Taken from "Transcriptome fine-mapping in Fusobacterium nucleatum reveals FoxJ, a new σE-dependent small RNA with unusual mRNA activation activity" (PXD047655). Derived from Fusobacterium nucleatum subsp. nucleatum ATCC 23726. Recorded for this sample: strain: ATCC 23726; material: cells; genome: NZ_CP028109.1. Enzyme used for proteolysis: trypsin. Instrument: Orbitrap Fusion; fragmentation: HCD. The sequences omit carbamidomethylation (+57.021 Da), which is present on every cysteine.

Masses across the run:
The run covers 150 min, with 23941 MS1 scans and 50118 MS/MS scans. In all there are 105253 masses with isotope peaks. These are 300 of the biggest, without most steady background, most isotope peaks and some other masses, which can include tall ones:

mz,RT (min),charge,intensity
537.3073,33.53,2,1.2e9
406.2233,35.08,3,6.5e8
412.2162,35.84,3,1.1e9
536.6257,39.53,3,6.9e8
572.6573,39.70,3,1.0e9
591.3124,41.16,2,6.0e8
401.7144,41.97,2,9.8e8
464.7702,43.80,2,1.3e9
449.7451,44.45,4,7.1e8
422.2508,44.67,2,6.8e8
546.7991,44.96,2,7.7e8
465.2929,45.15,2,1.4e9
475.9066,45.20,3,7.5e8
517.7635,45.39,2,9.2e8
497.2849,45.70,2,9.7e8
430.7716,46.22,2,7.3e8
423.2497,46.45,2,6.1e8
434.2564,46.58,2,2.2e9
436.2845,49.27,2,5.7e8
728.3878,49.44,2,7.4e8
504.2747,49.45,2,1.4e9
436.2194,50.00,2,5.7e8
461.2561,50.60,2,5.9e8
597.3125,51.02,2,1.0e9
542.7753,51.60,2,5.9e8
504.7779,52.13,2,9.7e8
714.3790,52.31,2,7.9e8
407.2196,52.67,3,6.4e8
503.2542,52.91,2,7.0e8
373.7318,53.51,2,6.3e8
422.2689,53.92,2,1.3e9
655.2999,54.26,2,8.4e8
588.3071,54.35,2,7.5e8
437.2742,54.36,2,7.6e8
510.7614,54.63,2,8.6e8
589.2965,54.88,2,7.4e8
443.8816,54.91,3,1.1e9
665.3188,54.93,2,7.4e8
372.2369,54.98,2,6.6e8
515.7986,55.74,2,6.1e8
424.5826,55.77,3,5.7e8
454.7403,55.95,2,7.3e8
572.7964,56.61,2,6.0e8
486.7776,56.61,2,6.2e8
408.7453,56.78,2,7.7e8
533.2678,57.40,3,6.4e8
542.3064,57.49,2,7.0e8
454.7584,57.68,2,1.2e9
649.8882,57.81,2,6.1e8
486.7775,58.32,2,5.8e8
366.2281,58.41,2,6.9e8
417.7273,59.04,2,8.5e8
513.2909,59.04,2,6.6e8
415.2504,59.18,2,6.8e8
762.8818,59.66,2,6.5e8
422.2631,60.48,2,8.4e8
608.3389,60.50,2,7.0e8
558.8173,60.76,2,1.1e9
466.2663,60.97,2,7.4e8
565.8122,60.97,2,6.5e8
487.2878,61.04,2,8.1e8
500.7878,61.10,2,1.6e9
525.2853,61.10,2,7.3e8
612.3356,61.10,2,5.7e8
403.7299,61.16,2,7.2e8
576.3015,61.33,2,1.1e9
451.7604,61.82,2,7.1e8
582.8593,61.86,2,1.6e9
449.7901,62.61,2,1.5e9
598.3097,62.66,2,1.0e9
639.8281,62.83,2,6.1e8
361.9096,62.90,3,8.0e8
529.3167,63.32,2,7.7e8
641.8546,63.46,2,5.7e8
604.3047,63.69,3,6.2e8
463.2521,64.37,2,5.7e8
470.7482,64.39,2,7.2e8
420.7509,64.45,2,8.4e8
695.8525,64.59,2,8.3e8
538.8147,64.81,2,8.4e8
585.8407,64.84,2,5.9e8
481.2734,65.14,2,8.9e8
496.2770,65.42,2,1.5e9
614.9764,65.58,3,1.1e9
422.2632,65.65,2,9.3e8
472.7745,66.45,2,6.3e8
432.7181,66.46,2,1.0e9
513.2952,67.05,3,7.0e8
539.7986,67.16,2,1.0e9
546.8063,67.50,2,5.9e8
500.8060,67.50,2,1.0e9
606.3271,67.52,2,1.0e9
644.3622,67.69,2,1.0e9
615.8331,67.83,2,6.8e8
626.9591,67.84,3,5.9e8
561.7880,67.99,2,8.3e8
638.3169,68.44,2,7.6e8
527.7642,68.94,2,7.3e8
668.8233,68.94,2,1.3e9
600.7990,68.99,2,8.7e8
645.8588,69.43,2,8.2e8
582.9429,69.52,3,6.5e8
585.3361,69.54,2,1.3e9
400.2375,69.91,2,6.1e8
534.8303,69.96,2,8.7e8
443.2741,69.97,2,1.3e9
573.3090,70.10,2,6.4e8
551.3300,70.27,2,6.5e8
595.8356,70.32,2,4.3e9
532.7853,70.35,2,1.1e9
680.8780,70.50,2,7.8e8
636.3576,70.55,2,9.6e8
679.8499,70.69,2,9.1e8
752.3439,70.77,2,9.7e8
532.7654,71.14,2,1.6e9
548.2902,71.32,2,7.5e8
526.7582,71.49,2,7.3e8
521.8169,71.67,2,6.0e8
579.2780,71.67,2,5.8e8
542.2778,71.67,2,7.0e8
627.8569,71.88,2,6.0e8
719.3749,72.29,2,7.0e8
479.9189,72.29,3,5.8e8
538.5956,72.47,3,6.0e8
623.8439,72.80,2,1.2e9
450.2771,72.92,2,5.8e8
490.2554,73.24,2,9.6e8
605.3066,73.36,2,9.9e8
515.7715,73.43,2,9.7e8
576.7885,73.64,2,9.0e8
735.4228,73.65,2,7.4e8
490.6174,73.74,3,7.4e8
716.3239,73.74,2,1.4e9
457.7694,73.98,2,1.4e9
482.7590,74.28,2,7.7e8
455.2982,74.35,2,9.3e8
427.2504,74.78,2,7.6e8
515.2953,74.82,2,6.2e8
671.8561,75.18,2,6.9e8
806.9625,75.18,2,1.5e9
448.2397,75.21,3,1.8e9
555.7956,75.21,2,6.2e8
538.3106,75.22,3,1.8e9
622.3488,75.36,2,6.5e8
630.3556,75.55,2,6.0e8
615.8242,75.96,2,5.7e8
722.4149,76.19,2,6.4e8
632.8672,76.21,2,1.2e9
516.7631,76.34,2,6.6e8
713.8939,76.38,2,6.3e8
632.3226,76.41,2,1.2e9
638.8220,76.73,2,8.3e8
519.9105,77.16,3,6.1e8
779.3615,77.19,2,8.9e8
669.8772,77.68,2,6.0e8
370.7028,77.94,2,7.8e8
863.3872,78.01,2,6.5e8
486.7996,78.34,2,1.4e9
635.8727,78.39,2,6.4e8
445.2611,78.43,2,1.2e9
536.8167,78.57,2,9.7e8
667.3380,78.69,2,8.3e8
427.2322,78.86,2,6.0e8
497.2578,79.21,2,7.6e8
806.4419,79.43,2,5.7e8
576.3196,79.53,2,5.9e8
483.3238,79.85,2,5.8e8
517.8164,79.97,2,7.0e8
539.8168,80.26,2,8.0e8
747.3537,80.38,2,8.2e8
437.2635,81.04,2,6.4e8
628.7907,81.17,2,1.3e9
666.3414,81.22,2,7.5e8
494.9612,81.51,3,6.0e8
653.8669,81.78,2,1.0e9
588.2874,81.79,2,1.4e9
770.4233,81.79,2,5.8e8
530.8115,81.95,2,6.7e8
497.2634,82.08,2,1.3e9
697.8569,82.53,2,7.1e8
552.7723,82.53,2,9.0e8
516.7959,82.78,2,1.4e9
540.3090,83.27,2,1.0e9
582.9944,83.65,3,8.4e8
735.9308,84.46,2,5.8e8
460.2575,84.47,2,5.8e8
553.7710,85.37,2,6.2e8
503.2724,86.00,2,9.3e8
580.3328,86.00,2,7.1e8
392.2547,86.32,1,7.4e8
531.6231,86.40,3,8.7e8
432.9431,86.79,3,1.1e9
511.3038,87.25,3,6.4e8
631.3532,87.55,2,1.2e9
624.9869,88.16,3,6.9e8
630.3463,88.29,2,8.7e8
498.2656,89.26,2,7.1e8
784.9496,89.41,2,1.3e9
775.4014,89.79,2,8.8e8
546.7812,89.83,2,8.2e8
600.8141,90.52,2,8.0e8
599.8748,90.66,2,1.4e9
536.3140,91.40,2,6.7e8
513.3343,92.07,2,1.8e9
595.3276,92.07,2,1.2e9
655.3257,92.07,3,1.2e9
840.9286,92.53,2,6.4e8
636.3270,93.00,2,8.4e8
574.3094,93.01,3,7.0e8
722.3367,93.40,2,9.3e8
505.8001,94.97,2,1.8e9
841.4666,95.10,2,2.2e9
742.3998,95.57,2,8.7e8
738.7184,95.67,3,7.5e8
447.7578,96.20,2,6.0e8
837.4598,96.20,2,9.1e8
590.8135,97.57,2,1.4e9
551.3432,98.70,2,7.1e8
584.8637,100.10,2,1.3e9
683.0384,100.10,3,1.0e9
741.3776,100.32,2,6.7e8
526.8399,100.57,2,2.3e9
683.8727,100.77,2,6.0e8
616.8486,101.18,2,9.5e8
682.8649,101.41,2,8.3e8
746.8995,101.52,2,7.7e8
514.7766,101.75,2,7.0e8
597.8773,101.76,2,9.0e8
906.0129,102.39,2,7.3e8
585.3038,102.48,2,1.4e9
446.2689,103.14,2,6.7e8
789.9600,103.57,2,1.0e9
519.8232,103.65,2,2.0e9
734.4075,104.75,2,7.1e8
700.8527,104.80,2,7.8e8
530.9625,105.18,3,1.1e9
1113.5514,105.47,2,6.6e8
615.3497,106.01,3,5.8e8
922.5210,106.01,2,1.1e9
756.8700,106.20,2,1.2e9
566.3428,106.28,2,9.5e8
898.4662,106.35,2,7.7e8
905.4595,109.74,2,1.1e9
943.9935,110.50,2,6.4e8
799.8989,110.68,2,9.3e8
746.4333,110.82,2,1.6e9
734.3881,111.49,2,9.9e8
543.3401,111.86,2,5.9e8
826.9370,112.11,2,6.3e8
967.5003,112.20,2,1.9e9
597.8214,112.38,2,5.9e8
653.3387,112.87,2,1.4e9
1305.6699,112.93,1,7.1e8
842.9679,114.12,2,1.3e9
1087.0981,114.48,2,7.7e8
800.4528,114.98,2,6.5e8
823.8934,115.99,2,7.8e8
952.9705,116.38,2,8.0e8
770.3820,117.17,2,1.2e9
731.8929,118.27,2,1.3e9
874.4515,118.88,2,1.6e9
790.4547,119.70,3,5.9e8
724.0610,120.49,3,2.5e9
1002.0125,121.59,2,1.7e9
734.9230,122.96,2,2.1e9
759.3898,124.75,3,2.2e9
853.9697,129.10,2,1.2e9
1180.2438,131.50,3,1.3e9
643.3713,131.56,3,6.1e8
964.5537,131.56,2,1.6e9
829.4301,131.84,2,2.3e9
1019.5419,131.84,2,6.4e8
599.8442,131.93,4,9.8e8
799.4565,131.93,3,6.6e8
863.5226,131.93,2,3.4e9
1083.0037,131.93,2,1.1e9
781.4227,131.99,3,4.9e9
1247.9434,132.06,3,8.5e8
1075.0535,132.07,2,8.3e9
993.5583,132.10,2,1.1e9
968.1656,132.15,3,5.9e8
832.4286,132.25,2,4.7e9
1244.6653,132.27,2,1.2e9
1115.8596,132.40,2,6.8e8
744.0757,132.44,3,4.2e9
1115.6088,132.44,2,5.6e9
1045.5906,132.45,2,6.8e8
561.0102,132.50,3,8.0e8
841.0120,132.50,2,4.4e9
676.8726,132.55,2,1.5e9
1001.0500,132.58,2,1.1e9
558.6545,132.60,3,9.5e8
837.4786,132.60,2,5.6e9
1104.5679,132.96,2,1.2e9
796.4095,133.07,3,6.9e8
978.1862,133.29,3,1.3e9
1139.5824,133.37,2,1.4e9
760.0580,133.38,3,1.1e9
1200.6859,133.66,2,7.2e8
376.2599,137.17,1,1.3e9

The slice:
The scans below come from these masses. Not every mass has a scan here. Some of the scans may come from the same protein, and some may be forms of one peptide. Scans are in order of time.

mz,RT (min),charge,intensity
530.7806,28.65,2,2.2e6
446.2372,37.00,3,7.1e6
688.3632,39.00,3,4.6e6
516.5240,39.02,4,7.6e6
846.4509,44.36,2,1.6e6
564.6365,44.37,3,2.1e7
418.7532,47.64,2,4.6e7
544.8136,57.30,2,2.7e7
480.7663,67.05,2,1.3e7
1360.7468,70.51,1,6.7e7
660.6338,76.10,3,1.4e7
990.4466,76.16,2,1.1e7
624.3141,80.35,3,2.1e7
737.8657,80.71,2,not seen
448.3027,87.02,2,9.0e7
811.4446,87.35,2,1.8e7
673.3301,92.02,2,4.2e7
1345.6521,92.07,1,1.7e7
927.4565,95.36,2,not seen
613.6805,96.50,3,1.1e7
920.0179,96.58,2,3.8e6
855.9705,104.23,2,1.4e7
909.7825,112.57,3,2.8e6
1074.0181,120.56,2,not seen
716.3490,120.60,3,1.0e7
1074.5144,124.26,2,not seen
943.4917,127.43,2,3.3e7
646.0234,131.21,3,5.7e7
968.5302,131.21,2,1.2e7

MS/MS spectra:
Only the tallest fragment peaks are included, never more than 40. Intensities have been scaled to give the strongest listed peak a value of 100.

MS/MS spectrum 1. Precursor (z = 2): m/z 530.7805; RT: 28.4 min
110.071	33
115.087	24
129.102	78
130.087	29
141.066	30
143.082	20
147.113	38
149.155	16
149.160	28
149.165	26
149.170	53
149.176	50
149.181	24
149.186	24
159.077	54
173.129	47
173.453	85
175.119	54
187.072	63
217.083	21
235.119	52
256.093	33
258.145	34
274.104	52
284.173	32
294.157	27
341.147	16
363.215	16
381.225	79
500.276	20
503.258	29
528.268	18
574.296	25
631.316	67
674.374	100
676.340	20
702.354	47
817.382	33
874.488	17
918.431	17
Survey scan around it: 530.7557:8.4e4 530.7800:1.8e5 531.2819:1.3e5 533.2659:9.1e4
Best hit: GESIGVHPHK [0.99]
From: Cupin domain protein (pmi, D5RFS1)
Interpreted peaks: 674.37 (y6), 381.23 (y3), 129.10 (y1-H2O), 187.07 (b2), 159.08 (a2), 274.10 (b3), 147.11 (y1), 258.15 (internal SIG), 110.07 (imm. H), 256.09 (b3-H2O), 284.17 (y2), 130.09 (y1-NH3), 294.16 (internal GVH), 500.28 (y4-H2O), 874.49 (y8), 363.22 (y3-H2O)
Likely interfering peptide: AATDAGAAAADR (2+, m/z 530.75): 143.08 (b2), 175.12 (y1), 503.26 (y5), 574.30 (y6), 631.32 (y7), 702.35 (y8), 817.38 (y9), 918.43 (y10)

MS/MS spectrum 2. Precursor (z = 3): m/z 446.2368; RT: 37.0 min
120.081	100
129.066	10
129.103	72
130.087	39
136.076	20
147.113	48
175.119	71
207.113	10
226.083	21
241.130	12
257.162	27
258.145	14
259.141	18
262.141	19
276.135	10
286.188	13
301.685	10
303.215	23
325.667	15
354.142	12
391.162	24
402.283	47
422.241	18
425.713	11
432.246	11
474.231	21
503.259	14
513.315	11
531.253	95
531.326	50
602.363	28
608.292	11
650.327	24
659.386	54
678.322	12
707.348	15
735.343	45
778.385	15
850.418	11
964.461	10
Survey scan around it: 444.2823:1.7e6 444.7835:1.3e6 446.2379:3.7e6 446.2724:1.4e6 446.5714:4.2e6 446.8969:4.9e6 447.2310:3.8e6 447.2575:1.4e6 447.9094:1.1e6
Best hit: TRSEGFGAEVKR [0.99]
From: Glutamyl-tRNA(Gln) amidotransferase subunit A (gatA, Q8R679)
Interpreted peaks: 120.08 (imm. F), 531.25 (b5), 175.12 (y1), 659.39 (y6), 531.33 (y4), 402.28 (y3), 735.34 (b7), 602.36 (y5), 257.16 (y4-H2O²⁺), 650.33 (a6), 391.16 (internal EGFG), 303.22 (y2), 474.23 (b4), 707.35 (a7), 503.26 (a5), 286.19 (y2-NH3), 678.32 (b6), 241.13 (b2-NH3), 513.32 (y4-H2O), 276.14 (internal FGA), 301.69 (y5²⁺), 129.07 (internal GA)

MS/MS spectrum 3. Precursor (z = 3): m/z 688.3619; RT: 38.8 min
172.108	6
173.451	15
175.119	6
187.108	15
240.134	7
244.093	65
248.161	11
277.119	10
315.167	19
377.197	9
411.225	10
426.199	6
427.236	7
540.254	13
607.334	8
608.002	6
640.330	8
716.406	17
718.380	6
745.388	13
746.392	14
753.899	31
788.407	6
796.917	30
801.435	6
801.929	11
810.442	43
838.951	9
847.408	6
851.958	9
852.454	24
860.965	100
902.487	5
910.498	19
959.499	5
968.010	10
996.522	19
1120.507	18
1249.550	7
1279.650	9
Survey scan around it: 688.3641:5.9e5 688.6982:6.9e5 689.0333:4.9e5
Best hit: AGDVTIARPNQSHGLRNEK [0.99]
From: Cupin domain protein (pmi, D5RFS1)
Interpreted peaks: 860.97 (y15²⁺), 244.09 (b3), 810.44 (y14²⁺), 753.90 (y13²⁺), 852.45 (y15-NH3²⁺), 910.50 (y16²⁺), 996.52 (y18²⁺), 716.41 (y6), 745.39 (y13-NH3²⁺), 801.93 (y14-NH3²⁺), 968.01 (y17²⁺), 1279.65 (y11), 851.96 (y15-H2O²⁺), 640.33 (y11²⁺), 607.33 (y16³⁺), 427.24 (y7²⁺), 718.38 (y12²⁺), 426.20 (b5-H2O), 801.44 (y14-H2O²⁺), 959.50 (y17-NH3²⁺)

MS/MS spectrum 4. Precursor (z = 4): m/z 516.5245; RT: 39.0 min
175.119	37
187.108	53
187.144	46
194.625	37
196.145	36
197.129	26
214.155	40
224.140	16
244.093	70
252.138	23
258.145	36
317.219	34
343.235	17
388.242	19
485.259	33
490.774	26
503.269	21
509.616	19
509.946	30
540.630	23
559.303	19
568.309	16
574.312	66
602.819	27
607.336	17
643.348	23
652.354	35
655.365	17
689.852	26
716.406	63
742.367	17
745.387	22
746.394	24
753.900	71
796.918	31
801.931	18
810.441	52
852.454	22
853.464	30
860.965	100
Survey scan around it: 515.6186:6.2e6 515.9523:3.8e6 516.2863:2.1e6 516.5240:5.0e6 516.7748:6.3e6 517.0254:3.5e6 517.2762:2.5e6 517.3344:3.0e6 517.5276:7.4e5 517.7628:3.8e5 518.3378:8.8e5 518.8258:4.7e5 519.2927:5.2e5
The same neutral mass as scan 3, in a different charge state and at about the same time. Shared peaks include scan 3's b3, y6, y13²⁺, y14²⁺, y15²⁺ and y16³⁺.
Best hit: AGDVTIARPNQSHGLRNEK [0.90]
From: Cupin domain protein (pmi, D5RFS1)
Interpreted peaks: 860.97 (y15²⁺), 753.90 (y13²⁺), 244.09 (b3), 574.31 (y15³⁺), 716.41 (y6), 810.44 (y14²⁺), 258.15 (y2-H2O), 853.46 (y7), 540.63 (y14³⁺), 852.45 (y15-NH3²⁺), 745.39 (y13-NH3²⁺), 801.93 (y14-NH3²⁺), 607.34 (y16³⁺)

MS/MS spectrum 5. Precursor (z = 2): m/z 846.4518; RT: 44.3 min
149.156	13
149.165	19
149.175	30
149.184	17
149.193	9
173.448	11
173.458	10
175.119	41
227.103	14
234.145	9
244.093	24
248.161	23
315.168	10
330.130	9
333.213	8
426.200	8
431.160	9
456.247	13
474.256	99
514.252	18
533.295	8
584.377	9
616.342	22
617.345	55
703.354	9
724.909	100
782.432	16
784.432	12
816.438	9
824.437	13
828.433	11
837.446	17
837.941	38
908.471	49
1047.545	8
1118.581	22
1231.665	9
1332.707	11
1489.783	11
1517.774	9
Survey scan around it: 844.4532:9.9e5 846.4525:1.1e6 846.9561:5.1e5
Against scan 3, this peptide measures about 371.17 Da lighter. Recurring here: that scan's b3. Shifted by that mass, divided by the ion's charge: scan 3's y11 to 908.47 (y8 here), y16²⁺ to 724.91 (y13²⁺ here).
Best hit: AGDVTIARPNQSHGLR [0.90]
From: Cupin domain protein (pmi, D5RFS1)
Interpreted peaks: 724.91 (y13²⁺), 908.47 (y8), 175.12 (y1), 837.94 (parent-NH3²⁺), 244.09 (b3), 1118.58 (y10-NH3), 616.34 (y11-NH3²⁺), 837.45 (parent-H2O²⁺), 784.43 (b8), 1489.78 (a15), 1332.71 (y12-NH3), 1231.67 (y11-NH3), 1517.77 (b15), 1047.55 (y9-NH3), 426.20 (b5-H2O)

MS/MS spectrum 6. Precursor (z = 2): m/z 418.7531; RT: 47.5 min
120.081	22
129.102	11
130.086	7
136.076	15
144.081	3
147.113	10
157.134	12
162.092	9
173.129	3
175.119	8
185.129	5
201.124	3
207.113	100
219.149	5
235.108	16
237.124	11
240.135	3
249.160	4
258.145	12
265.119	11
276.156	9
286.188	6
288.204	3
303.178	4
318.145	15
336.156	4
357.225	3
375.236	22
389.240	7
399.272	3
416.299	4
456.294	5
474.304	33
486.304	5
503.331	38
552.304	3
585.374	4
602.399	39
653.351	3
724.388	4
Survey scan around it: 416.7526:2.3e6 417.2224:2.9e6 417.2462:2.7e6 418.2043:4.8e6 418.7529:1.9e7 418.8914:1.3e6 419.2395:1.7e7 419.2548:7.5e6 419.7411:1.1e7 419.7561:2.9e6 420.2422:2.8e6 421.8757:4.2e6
Best hit: SFVSLRK [0.99]
From: Glutamyl-tRNA(Gln) amidotransferase subunit A (gatA, Q8R679)
Interpreted peaks: 207.11 (a2), 602.40 (y5), 503.33 (y4), 120.08 (imm. F), 375.24 (y6²⁺), 235.11 (b2), 129.10 (y1-H2O), 147.11 (y1), 130.09 (y1-NH3), 286.19 (y2-NH3), 486.30 (y4-NH3), 456.29 (internal VSLR), 585.37 (y5-NH3), 416.30 (y3), 201.12 (internal SL), 357.23 (internal SLR), 173.13 (internal SL-CO), 399.27 (y3-NH3)
Likely interfering peptide: IATYIEK (2+, m/z 419.24): 185.13 (b2), 276.16 (y2), 389.24 (y3), 552.30 (y4), 653.35 (y5), 724.39 (y6)

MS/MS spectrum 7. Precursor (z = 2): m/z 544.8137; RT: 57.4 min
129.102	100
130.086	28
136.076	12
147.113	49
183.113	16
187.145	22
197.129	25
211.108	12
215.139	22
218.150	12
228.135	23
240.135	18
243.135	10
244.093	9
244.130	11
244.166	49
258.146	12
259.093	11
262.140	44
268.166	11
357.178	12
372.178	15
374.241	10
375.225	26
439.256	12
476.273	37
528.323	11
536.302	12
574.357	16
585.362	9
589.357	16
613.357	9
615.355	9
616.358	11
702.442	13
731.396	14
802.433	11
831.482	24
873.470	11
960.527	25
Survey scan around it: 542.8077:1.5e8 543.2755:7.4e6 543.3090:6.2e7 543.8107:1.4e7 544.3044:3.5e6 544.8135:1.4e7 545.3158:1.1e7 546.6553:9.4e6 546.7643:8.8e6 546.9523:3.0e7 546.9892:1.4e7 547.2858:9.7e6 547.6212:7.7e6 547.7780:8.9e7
Best hit: KEELITLDK [0.99]
From: Cupin domain protein (pmi, D5RFS1)
Interpreted peaks: 129.10 (y1-H2O), 147.11 (y1), 262.14 (y2), 476.27 (y4), 130.09 (y1-NH3), 375.23 (y3), 960.53 (y8), 197.13 (internal IT-H2O), 831.48 (y7), 215.14 (internal IT), 187.15 (internal IT-CO), 240.14 (b2-H2O), 589.36 (y5), 372.18 (internal EEL), 702.44 (y6), 258.15 (b2), 536.30 (parent-NH3²⁺), 244.13 (y2-H2O), 259.09 (internal EE), 243.14 (internal EL), 585.36 (a5), 613.36 (b5)

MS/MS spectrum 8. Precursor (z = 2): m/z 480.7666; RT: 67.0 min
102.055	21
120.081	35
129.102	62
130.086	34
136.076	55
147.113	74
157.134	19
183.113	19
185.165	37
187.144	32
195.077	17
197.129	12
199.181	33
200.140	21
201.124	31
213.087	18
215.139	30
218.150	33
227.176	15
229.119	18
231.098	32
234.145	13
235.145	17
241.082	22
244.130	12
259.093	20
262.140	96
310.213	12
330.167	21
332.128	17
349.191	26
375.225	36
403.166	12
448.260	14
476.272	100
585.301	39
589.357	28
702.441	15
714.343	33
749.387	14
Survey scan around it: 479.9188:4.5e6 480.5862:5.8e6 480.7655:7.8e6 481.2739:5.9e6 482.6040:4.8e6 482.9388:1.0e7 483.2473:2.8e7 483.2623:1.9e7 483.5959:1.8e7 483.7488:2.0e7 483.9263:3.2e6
Relative to scan 7, the neutral mass is about 128.09 Da lighter. The peaks in common include that scan's y1, y2, y3, y4, y5 and y6.
Best hit: EELITLDK [0.99]
From: Cupin domain protein (pmi, D5RFS1)
Interpreted peaks: 476.27 (y4), 262.14 (y2), 147.11 (y1), 129.10 (y1-H2O), 375.23 (y3), 130.09 (y1-NH3), 199.18 (internal LI-CO), 187.14 (internal IT-CO), 231.10 (a2), 201.12 (internal LD-CO), 215.14 (internal IT), 589.36 (y5), 241.08 (b2-H2O), 102.06 (a1), 330.17 (internal TLD), 259.09 (b2), 229.12 (internal LD), 702.44 (y6), 227.18 (internal LI), 197.13 (internal IT-H2O), 244.13 (y2-H2O)
Likely interfering peptide: ALREDELYVMAK (3+, m/z 479.92): 218.15 (y2), 349.19 (y3), 448.26 (y4), 585.30 (b5), 714.34 (b6)

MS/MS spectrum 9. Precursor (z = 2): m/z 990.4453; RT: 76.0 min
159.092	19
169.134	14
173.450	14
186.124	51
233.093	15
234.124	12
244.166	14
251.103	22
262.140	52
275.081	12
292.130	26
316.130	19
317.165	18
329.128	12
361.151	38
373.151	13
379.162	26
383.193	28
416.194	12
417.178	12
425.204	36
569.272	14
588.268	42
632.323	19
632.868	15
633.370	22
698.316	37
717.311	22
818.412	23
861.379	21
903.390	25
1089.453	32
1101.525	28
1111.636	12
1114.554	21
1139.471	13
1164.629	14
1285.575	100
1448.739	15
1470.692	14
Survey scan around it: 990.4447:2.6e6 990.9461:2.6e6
Best hit: GAYSMGKPVGEWEYYDK [0.99]
From: MORN repeat protein (HMPREF0397_0244, D5RAK9)
Interpreted peaks: 1285.58 (y10), 262.14 (y2), 186.12 (internal GK), 588.27 (y4), 361.15 (b4-H2O), 698.32 (internal PVGEWE), 425.20 (y3), 1089.45 (y8), 383.19 (internal PVGE), 292.13 (b3), 379.16 (b4), 903.39 (y6), 717.31 (y5), 251.10 (internal YS), 316.13 (internal EW), 159.09 (imm. W), 317.17 (internal MGK), 233.09 (internal YS-H2O), 569.27 (internal PVGEW), 1470.69 (y12), 373.15 (internal GEW)

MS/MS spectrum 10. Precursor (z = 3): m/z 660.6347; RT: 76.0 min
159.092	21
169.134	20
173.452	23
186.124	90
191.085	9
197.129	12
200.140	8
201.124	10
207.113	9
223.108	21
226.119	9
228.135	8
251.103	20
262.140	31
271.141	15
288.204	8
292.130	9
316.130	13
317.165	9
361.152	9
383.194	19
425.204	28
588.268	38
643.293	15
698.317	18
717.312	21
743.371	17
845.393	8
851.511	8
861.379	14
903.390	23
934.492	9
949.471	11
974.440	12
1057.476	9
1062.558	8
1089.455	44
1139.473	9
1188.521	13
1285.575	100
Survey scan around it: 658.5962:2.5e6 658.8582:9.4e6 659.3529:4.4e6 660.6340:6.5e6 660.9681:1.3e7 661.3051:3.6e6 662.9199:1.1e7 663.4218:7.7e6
The same neutral mass as scan 9, at another charge and at about the same time. The peaks in common include scan 9's b3, y2, y3, y4, y5, y6, y8 and y10.
Best hit: GAYSMGKPVGEWEYYDK [0.99]
From: MORN repeat protein (HMPREF0397_0244, D5RAK9)
Interpreted peaks: 1285.58 (y10), 186.12 (internal GK), 1089.46 (y8), 588.27 (y4), 262.14 (y2), 425.20 (y3), 903.39 (y6), 159.09 (imm. W), 717.31 (y5), 223.11 (internal YS-CO), 251.10 (internal YS), 169.13 (internal PV-CO), 383.19 (internal PVGE), 698.32 (internal PVGEWE), 643.29 (y10²⁺), 1188.52 (y9), 316.13 (internal EW), 197.13 (internal PV), 292.13 (b3), 361.15 (b4-H2O), 317.17 (internal MGK)

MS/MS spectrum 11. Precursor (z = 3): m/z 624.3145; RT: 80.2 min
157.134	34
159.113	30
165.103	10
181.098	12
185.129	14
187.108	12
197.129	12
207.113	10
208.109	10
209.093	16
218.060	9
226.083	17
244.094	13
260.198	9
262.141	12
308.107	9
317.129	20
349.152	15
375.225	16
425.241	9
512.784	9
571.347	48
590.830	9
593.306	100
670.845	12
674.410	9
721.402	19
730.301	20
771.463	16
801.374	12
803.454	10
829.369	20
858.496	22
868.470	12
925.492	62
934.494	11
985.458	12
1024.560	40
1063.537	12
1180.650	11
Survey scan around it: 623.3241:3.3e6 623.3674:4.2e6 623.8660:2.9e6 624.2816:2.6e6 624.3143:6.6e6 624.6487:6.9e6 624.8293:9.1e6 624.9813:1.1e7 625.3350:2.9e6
Best hit: QPASFCGVVGFKPTYGR [0.90]
From: Glutamyl-tRNA(Gln) amidotransferase subunit A (gatA, Q8R679)
Interpreted peaks: 593.31 (y5), 925.49 (y8), 1024.56 (y9), 829.37 (b8-H2O), 317.13 (internal CGV), 730.30 (b7-H2O), 721.40 (y6), 209.09 (b2-NH3), 868.47 (y7), 670.85 (y12²⁺), 985.46 (b10-H2O), 1180.65 (y11), 208.11 (b2-H2O), 590.83 (y11²⁺), 308.11 (internal FC), 512.78 (y9²⁺), 218.06 (internal CG)
Likely interfering peptide: ENFSSLPVIDK (2+, m/z 624.83): 244.09 (b2), 262.14 (y2), 375.23 (y3), 571.35 (y5), 771.46 (y7), 858.50 (y8)

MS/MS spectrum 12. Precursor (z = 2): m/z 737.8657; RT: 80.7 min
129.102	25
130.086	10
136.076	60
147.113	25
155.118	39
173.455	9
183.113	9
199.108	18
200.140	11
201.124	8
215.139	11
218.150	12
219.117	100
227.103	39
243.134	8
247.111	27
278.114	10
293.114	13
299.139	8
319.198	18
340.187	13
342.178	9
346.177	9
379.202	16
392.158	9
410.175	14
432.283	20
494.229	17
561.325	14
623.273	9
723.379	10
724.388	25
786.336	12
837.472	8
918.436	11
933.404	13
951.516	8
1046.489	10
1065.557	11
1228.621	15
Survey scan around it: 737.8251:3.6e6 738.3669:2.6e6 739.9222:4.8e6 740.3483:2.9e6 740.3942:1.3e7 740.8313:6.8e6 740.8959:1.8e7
Best hit: M(ox)VYNNLYELTAK [0.99]
From: Glutamyl-tRNA(Gln) amidotransferase subunit A (gatA, Q8R679)
Interpreted peaks: 219.12 (a2), 136.08 (imm. Y), 247.11 (b2), 129.10 (y1-H2O), 724.39 (y6), 147.11 (y1), 432.28 (y4), 319.20 (y3), 1228.62 (y10), 410.18 (b3), 561.33 (y5), 293.11 (internal YE), 218.15 (y2), 200.14 (y2-H2O), 1065.56 (y9), 215.14 (internal LT), 130.09 (y1-NH3), 278.11 (internal YN), 346.18 (b3-CH4SO), 392.16 (internal YNN), 342.18 (internal NNL), 183.11 (b2-CH4SO), 837.47 (y7), 243.13 (internal EL), 951.52 (y8), 201.12 (y2-NH3)

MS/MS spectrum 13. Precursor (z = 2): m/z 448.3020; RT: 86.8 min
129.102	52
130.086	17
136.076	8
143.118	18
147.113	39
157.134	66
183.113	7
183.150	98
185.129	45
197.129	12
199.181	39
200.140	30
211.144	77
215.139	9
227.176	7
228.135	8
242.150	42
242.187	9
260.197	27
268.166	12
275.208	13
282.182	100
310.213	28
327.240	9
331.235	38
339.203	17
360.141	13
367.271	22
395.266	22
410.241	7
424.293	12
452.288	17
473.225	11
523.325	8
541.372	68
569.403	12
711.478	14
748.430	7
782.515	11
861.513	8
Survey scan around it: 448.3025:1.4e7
Best hit: LAGIPIAIK [0.99]
From: Glutamyl-tRNA(Gln) amidotransferase subunit A (gatA, Q8R679)
Interpreted peaks: 282.18 (internal PIA), 541.37 (y5), 157.13 (a2), 129.10 (y1-H2O), 185.13 (b2), 242.15 (b3), 147.11 (y1), 331.24 (y3), 260.20 (y2), 395.27 (internal IPIA), 339.20 (internal AGIP), 130.09 (y1-NH3), 452.29 (b5), 711.48 (y7), 268.17 (internal GIP), 424.29 (a5), 782.52 (y8), 242.19 (y2-H2O)

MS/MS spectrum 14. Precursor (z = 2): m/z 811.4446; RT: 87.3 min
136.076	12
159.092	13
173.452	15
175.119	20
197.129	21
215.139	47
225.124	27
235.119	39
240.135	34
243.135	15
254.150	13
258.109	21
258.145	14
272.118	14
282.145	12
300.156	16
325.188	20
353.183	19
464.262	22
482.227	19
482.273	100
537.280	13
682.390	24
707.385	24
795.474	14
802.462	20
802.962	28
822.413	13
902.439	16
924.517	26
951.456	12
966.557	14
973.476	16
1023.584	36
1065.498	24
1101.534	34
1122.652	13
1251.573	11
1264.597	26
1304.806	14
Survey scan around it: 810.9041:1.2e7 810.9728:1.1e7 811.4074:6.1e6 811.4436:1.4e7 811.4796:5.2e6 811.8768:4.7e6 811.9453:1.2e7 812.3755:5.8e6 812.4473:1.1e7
Best hit: ELGAEVVEISLPHTK [0.99]
From: Glutamyl-tRNA(Gln) amidotransferase subunit A (gatA, Q8R679)
Interpreted peaks: 482.27 (y4), 215.14 (a2), 235.12 (internal PH), 1023.58 (y9), 225.12 (b2-H2O), 924.52 (y8), 682.39 (y6), 464.26 (y4-H2O), 258.11 (internal GAE), 353.18 (b4-H2O), 482.23 (b5-H2O), 300.16 (b3), 243.14 (b2), 795.47 (y7), 1122.65 (y10), 282.15 (b3-H2O)
Likely interfering peptide: GSIVYGAAYSYLGSGR (2+, m/z 810.91): 175.12 (y1), 258.15 (b3), 902.44 (y8), 973.48 (y9), 1101.53 (y11), 1264.60 (y12)

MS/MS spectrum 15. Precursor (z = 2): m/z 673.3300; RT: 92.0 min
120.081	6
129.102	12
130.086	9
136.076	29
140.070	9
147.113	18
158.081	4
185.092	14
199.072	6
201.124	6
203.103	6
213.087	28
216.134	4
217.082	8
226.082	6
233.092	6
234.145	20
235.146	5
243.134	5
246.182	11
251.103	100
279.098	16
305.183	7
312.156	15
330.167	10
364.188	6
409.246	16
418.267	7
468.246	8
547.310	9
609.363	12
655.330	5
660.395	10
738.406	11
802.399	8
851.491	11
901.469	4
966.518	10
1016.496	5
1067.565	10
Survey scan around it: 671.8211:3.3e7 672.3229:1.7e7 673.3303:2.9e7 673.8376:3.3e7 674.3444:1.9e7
Best hit: DYTDLESLYVK [0.99]
From: Glutamyl-tRNA(Gln) amidotransferase subunit A (gatA, Q8R679)
Interpreted peaks: 251.10 (a2), 136.08 (imm. Y), 147.11 (y1), 279.10 (b2), 409.25 (y3), 312.16 (internal TDL-H2O), 609.36 (y5), 129.10 (y1-H2O), 738.41 (y6), 246.18 (y2), 851.49 (y7), 330.17 (internal TDL), 1067.57 (y9), 966.52 (y8), 130.09 (y1-NH3), 217.08 (internal TD), 305.18 (y5²⁺), 199.07 (internal TD-H2O), 364.19 (internal SLY), 201.12 (internal SL), 243.13 (internal LE)

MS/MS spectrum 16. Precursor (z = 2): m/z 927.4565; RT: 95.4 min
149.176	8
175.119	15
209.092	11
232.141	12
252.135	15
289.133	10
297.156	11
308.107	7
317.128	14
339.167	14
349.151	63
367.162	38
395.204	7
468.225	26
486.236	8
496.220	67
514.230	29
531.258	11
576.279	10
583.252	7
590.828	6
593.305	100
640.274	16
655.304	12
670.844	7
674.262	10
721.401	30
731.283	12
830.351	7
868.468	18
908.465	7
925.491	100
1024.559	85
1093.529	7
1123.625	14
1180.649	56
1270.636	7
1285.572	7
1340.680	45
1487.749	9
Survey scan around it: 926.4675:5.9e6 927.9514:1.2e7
Compared with scan 11, this peptide measures about 17.02 Da lighter. Shared peaks include scan 11's y5, y6, y7, y8, y9, y11, y11²⁺ and y12²⁺.
Best hit: (pyro)-QPASFCGVVGFKPTYGR [0.99]
From: Glutamyl-tRNA(Gln) amidotransferase subunit A (gatA, Q8R679)
Interpreted peaks: 593.31 (y5), 925.49 (y8), 1024.56 (y9), 496.22 (b5-H2O), 349.15 (b4-H2O), 1180.65 (y11), 1340.68 (y12), 367.16 (b4), 721.40 (y6), 514.23 (b5), 868.47 (y7), 175.12 (y1), 252.14 (a3), 339.17 (a4), 1123.63 (y10), 317.13 (internal CGV), 731.28 (b7), 232.14 (y2), 209.09 (b2), 674.26 (b6), 576.28 (y5-NH3), 1487.75 (y13), 486.24 (a5), 830.35 (b8), 670.84 (y12²⁺), 395.20 (y3), 908.47 (y8-NH3), 308.11 (internal FC), 590.83 (y11²⁺)

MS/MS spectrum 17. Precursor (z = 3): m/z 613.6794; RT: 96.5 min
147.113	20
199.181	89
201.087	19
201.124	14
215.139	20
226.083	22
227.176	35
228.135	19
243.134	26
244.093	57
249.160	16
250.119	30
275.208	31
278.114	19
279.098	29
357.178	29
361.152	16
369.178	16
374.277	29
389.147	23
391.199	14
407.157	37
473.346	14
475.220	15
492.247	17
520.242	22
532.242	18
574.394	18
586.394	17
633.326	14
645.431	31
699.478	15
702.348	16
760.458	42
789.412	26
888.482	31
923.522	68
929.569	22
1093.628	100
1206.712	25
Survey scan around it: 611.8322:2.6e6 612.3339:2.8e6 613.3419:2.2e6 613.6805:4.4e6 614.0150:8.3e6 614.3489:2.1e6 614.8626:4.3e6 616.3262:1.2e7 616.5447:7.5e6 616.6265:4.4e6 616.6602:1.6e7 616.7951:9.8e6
Best hit: ILENYIGIYDATVVKK [0.99]
From: Glutamyl-tRNA(Gln) amidotransferase subunit A (gatA, Q8R679)
Interpreted peaks: 1093.63 (y10), 199.18 (a2), 923.52 (y8), 244.09 (internal EN), 760.46 (y7), 407.16 (internal ENY), 227.18 (b2), 275.21 (y2), 645.43 (y6), 250.12 (internal NY-CO), 374.28 (y3), 279.10 (internal YD), 357.18 (internal LEN), 243.13 (internal LE), 1206.71 (y11), 389.15 (internal ENY-H2O), 226.08 (internal EN-H2O), 520.24 (internal LENY), 147.11 (y1), 215.14 (internal LE-CO), 278.11 (internal NY), 574.39 (y5), 473.35 (y4), 633.33 (b5), 391.20 (internal NYI), 201.12 (internal TV)

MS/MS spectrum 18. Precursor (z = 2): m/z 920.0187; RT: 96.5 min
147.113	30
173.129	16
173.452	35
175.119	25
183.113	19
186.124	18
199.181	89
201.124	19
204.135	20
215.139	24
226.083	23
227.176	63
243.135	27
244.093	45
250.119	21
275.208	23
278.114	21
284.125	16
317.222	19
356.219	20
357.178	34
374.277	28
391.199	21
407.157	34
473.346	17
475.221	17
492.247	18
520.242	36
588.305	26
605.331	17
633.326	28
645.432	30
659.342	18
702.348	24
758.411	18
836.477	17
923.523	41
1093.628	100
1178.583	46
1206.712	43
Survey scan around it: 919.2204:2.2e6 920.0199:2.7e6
Same neutral mass as scan 17, at another charge and at about the same time. Shared peaks include that scan's y1, y2, y3, y4, y6, y8, y10 and y11.
Best hit: ILENYIGIYDATVVKK [0.99]
From: Glutamyl-tRNA(Gln) amidotransferase subunit A (gatA, Q8R679)
Interpreted peaks: 1093.63 (y10), 199.18 (a2), 227.18 (b2), 244.09 (internal EN), 1206.71 (y11), 923.52 (y8), 520.24 (internal LENY), 407.16 (internal ENY), 357.18 (internal LEN), 147.11 (y1), 645.43 (y6), 374.28 (y3), 633.33 (b5), 243.14 (internal LE), 215.14 (internal LE-CO), 226.08 (internal EN-H2O), 275.21 (y2), 250.12 (internal NY-CO), 278.11 (internal NY), 391.20 (internal NYI), 356.22 (b3), 183.11 (internal TV-H2O), 201.12 (internal TV), 473.35 (y4), 605.33 (a5), 173.13 (internal TV-CO)

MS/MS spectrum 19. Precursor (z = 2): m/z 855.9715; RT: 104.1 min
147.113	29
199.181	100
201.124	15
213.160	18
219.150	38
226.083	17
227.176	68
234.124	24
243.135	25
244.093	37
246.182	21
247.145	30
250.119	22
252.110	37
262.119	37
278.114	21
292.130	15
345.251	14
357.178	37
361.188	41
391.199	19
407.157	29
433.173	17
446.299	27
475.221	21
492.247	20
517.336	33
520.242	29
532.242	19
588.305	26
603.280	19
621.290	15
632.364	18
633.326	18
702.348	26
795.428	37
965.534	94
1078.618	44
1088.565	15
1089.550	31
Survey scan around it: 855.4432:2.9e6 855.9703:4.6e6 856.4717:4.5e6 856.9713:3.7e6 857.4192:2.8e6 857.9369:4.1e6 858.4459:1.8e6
Relative to scan 17, the neutral mass is about 128.09 Da lighter. The peaks in common include that scan's b2, b5 and y1. Moved by the same mass: that scan's y3 to 246.18 (y2 here), y4 to 345.25 (y3 here), y5 to 446.30 (y4 here), y6 to 517.34 (y5 here), y7 to 632.36 (y6 here).
Best hit: ILENYIGIYDATVVK [0.99]
From: Glutamyl-tRNA(Gln) amidotransferase subunit A (gatA, Q8R679)
Interpreted peaks: 199.18 (a2), 965.53 (y9), 227.18 (b2), 1078.62 (y10), 244.09 (internal EN), 357.18 (internal LEN), 795.43 (y7), 517.34 (y5), 147.11 (y1), 407.16 (internal ENY), 520.24 (internal LENY), 446.30 (y4), 243.14 (internal LE), 250.12 (internal NY-CO), 278.11 (internal NY), 246.18 (y2), 391.20 (internal NYI), 632.36 (y6), 633.33 (b5), 226.08 (internal EN-H2O), 201.12 (internal TV), 345.25 (y3)

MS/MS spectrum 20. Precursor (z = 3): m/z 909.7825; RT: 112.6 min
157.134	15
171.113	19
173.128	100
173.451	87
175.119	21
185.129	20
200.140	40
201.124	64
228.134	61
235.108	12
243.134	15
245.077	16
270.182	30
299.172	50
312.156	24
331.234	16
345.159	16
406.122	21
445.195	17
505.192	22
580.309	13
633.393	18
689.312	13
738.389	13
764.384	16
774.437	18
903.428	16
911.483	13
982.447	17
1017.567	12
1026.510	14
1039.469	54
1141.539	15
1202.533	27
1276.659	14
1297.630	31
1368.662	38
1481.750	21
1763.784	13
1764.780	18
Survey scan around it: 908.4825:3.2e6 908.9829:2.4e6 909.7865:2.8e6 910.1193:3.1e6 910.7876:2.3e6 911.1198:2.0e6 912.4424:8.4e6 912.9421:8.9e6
Best hit: TVEDIAICMNVIAGVDDYDATVSKK [0.90]
From: Glutamyl-tRNA(Gln) amidotransferase subunit A (gatA, Q8R679)
Interpreted peaks: 173.13 (a2), 201.12 (b2), 228.13 (internal AGV), 1368.66 (y13), 1297.63 (y12), 312.16 (b3-H2O), 505.19 (internal CMNV), 406.12 (internal CMN), 1481.75 (y14), 633.39 (y6), 445.20 (b4), 345.16 (internal AIC), 1141.54 (y10), 1026.51 (y9), 911.48 (y8)

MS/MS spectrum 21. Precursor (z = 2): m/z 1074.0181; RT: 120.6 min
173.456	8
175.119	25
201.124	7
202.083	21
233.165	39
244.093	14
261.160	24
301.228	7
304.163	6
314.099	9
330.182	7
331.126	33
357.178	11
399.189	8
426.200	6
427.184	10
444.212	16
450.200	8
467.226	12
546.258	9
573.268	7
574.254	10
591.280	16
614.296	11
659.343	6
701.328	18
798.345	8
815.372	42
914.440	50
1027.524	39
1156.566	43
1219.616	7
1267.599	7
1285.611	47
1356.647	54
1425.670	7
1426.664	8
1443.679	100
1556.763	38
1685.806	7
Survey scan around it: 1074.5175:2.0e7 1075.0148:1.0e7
Best hit: FLSNELSAEEIVNSFYER [0.99]
From: Glutamyl-tRNA(Gln) amidotransferase subunit A (gatA, Q8R679)
Interpreted peaks: 1443.68 (y12), 1356.65 (y11), 914.44 (y7), 1285.61 (y10), 1156.57 (y9), 815.37 (y6), 1027.52 (y8), 233.17 (a2), 1556.76 (y13), 331.13 (internal SNE), 175.12 (y1), 261.16 (b2), 202.08 (internal SN), 701.33 (y5), 444.21 (internal LSNE), 591.28 (b5), 244.09 (internal NE), 467.23 (y3), 614.30 (y4), 357.18 (internal NEL), 574.25 (b5-NH3), 450.20 (y3-NH3), 1426.66 (y12-NH3), 798.35 (y6-NH3), 201.12 (internal LS), 1425.67 (y12-H2O), 573.27 (b5-H2O), 330.18 (b3-H2O), 1685.81 (y14), 1267.60 (y10-H2O), 304.16 (y2)

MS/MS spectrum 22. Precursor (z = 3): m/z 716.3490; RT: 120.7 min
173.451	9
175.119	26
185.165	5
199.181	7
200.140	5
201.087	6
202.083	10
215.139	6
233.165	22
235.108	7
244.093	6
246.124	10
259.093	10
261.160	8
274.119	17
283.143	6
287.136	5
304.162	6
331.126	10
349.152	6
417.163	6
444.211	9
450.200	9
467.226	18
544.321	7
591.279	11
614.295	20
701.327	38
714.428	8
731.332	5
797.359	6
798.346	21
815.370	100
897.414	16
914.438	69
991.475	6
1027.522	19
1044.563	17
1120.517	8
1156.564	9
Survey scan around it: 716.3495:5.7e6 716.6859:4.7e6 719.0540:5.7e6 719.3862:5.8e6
The same neutral mass as scan 21, in a different charge state and at about the same time. Shared peaks include scan 21's y2, y3, y4, y5, y6, y7, y8 and y9.
Best hit: FLSNELSAEEIVNSFYER [0.99]
From: Glutamyl-tRNA(Gln) amidotransferase subunit A (gatA, Q8R679)
Interpreted peaks: 815.37 (y6), 914.44 (y7), 701.33 (y5), 175.12 (y1), 233.17 (a2), 798.35 (y6-NH3), 614.30 (y4), 1027.52 (y8), 467.23 (y3), 897.41 (y7-NH3), 591.28 (b5), 331.13 (internal SNE), 202.08 (internal SN), 259.09 (internal EE), 1156.56 (y9), 444.21 (internal LSNE), 450.20 (y3-NH3), 261.16 (b2), 1120.52 (b10), 235.11 (internal SF), 304.16 (y2), 417.16 (internal SAEE), 201.09 (internal AE), 797.36 (y6-H2O), 991.48 (b9), 349.15 (internal NSF), 244.09 (internal NE), 287.14 (y2-NH3)

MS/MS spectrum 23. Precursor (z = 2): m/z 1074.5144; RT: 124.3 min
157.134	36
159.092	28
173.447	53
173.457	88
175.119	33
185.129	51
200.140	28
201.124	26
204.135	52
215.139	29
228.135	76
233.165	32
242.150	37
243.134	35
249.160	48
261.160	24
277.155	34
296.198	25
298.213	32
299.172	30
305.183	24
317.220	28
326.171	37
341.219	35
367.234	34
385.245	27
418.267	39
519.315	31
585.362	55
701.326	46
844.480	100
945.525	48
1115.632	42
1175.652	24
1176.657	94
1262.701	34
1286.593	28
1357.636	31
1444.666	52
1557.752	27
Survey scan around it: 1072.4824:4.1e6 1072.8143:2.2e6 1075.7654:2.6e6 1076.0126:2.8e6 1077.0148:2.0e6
Compared with scan 22, the neutral mass is about 0.99 Da heavier. Shared peaks include that scan's b2, y1 and y5.
Best hit: FLSNELSAEEIVN(deam)SFYER [0.85]
From: Glutamyl-tRNA(Gln) amidotransferase subunit A (gatA, Q8R679)
Interpreted peaks: 1444.67 (y12), 701.33 (y5), 175.12 (y1), 233.17 (a2), 1357.64 (y11), 1286.59 (y10), 1557.75 (y13), 261.16 (b2)

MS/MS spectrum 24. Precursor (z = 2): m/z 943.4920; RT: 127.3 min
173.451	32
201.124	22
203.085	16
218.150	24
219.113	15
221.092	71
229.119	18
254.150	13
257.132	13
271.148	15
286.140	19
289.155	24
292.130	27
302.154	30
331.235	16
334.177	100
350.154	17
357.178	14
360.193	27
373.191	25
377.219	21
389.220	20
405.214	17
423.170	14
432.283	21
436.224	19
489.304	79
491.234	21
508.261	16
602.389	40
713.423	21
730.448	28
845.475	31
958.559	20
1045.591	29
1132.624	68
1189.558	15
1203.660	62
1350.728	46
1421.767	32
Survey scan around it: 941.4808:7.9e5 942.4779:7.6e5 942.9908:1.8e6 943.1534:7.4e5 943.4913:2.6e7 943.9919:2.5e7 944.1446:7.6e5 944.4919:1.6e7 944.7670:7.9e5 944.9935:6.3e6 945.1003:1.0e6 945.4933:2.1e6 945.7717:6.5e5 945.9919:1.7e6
Best hit: YGLMAFASSLDQIGTLAK [0.99]
From: Glutamyl-tRNA(Gln) amidotransferase subunit A (gatA, Q8R679)
Interpreted peaks: 334.18 (b3), 489.30 (y5), 221.09 (b2), 1132.62 (y11), 1203.66 (y12), 1350.73 (y13), 602.39 (y6), 1421.77 (y14), 845.48 (y8), 302.15 (internal GLM), 1045.59 (y10), 730.45 (y7), 373.19 (internal GLMA), 218.15 (y2), 201.12 (y2-NH3), 432.28 (y4), 713.42 (y7-NH3), 958.56 (y9), 229.12 (internal LD), 350.15 (internal MAF), 331.24 (y3), 203.09 (internal MA), 219.11 (internal AF), 357.18 (internal LDQ)

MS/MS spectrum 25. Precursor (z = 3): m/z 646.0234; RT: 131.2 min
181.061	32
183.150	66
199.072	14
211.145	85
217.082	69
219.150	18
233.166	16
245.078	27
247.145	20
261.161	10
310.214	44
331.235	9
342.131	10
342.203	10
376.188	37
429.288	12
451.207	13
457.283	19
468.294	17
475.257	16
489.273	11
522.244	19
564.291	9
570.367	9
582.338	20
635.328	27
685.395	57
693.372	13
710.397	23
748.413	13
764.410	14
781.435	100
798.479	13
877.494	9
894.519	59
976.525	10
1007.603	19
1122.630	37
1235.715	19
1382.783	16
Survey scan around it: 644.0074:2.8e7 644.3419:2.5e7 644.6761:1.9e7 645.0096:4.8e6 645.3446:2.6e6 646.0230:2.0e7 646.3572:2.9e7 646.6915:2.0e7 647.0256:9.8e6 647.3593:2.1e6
Best hit: DEPLVFLDIIAQNHALK [0.99]
From: Cupin domain protein (pmi, D5RFS1)
Interpreted peaks: 781.44 (y7), 211.15 (internal PL), 217.08 (a2), 183.15 (internal PL-CO), 894.52 (y8), 685.40 (internal PLVFLD), 310.21 (internal PLV), 376.19 (internal FLD), 1122.63 (y10), 245.08 (b2), 710.40 (y6), 247.15 (internal VF), 582.34 (y5), 457.28 (internal PLVF), 1235.72 (y11), 1007.60 (y9), 219.15 (internal VF-CO), 468.29 (y4), 233.17 (internal FL-CO), 475.26 (internal VFLD), 1382.78 (y12), 764.41 (y7-NH3), 693.37 (y6-NH3), 451.21 (internal AQNH), 489.27 (internal FLDI), 342.13 (b3), 342.20 (internal LDI), 261.16 (internal FL), 877.49 (y8-NH3), 570.37 (internal PLVFL), 331.24 (y3)

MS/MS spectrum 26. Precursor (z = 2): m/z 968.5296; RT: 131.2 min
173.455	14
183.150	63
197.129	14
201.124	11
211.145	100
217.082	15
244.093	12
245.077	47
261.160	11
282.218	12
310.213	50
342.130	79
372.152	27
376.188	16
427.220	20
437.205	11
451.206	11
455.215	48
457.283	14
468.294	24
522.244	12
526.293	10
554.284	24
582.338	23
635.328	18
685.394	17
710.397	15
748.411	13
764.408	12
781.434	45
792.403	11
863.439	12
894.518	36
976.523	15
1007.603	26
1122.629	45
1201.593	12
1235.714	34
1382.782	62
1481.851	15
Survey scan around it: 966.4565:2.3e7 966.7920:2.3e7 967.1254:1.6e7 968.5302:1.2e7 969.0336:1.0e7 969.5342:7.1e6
The same neutral mass as scan 25, in a different charge state and at about the same time. Recurring here: that scan's y5, y6, y7, y8, y9, y10, y11 and y12.
Best hit: DEPLVFLDIIAQNHALK [0.99]
From: Cupin domain protein (pmi, D5RFS1)
Interpreted peaks: 211.15 (internal PL), 342.13 (b3), 183.15 (internal PL-CO), 1382.78 (y12), 310.21 (internal PLV), 455.22 (b4), 245.08 (b2), 1122.63 (y10), 781.43 (y7), 894.52 (y8), 1235.71 (y11), 1007.60 (y9), 468.29 (y4), 554.28 (b5), 582.34 (y5), 427.22 (a4), 685.39 (internal PLVFLD), 376.19 (internal FLD), 710.40 (y6), 1481.85 (y13), 217.08 (a2), 457.28 (internal PLVF), 764.41 (y7-NH3), 437.21 (b4-H2O), 261.16 (internal FL), 451.21 (internal AQNH), 526.29 (a5)

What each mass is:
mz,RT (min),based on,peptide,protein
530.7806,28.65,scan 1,GESIGVHPHK,pmi
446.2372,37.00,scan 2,TRSEGFGAEVKR,gatA
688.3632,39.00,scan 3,AGDVTIARPNQSHGLRNEK,pmi
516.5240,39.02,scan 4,AGDVTIARPNQSHGLRNEK,pmi
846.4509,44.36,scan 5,AGDVTIARPNQSHGLR,pmi
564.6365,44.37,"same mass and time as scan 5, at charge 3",AGDVTIARPNQSHGLR,pmi
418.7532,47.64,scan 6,SFVSLRK,gatA
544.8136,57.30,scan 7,KEELITLDK,pmi
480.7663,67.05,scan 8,EELITLDK,pmi
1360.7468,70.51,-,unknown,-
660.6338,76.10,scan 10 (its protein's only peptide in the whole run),GAYSMGKPVGEWEYYDK,MORN repeat protein (D5RAK9) (rests on one peptide)
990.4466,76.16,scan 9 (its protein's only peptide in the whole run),GAYSMGKPVGEWEYYDK,MORN repeat protein (D5RAK9) (rests on one peptide)
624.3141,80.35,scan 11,QPASFCGVVGFKPTYGR,gatA
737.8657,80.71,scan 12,M(ox)VYNNLYELTAK,gatA
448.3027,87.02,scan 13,LAGIPIAIK,gatA
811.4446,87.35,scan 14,ELGAEVVEISLPHTK,gatA
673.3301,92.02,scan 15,DYTDLESLYVK,gatA
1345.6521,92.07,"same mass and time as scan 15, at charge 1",DYTDLESLYVK,gatA
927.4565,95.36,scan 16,(pyro)-QPASFCGVVGFKPTYGR,gatA
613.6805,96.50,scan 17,ILENYIGIYDATVVKK,gatA
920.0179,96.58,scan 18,ILENYIGIYDATVVKK,gatA
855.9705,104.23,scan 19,ILENYIGIYDATVVK,gatA
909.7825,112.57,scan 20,TVEDIAICMNVIAGVDDYDATVSKK,gatA
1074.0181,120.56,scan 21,FLSNELSAEEIVNSFYER,gatA
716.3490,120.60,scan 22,FLSNELSAEEIVNSFYER,gatA
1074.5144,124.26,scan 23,FLSNELSAEEIVN(deam)SFYER,gatA
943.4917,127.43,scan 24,YGLMAFASSLDQIGTLAK,gatA
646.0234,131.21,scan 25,DEPLVFLDIIAQNHALK,pmi
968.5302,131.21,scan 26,DEPLVFLDIIAQNHALK,pmi

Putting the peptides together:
- Scans 1, 3, 4, 5, 7, 8, 25 and 26: 6 peptides of Cupin domain protein (pmi, D5RFS1). These scans cover residues 35-43, 81-90 and 117-152 of its 155 residues.
- Scans 2, 6, 11, 12, 13, 14, 15, 16, 17, 18, 19, 20, 21, 22, 23 and 24: 12 peptides of Glutamyl-tRNA(Gln) amidotransferase subunit A (gatA, Q8R679). These scans cover residues 1-12, 18-35, 45-51, 74-82, 98-113, 184-200, 204-246, 292-306 and 338-360 of its 487 residues.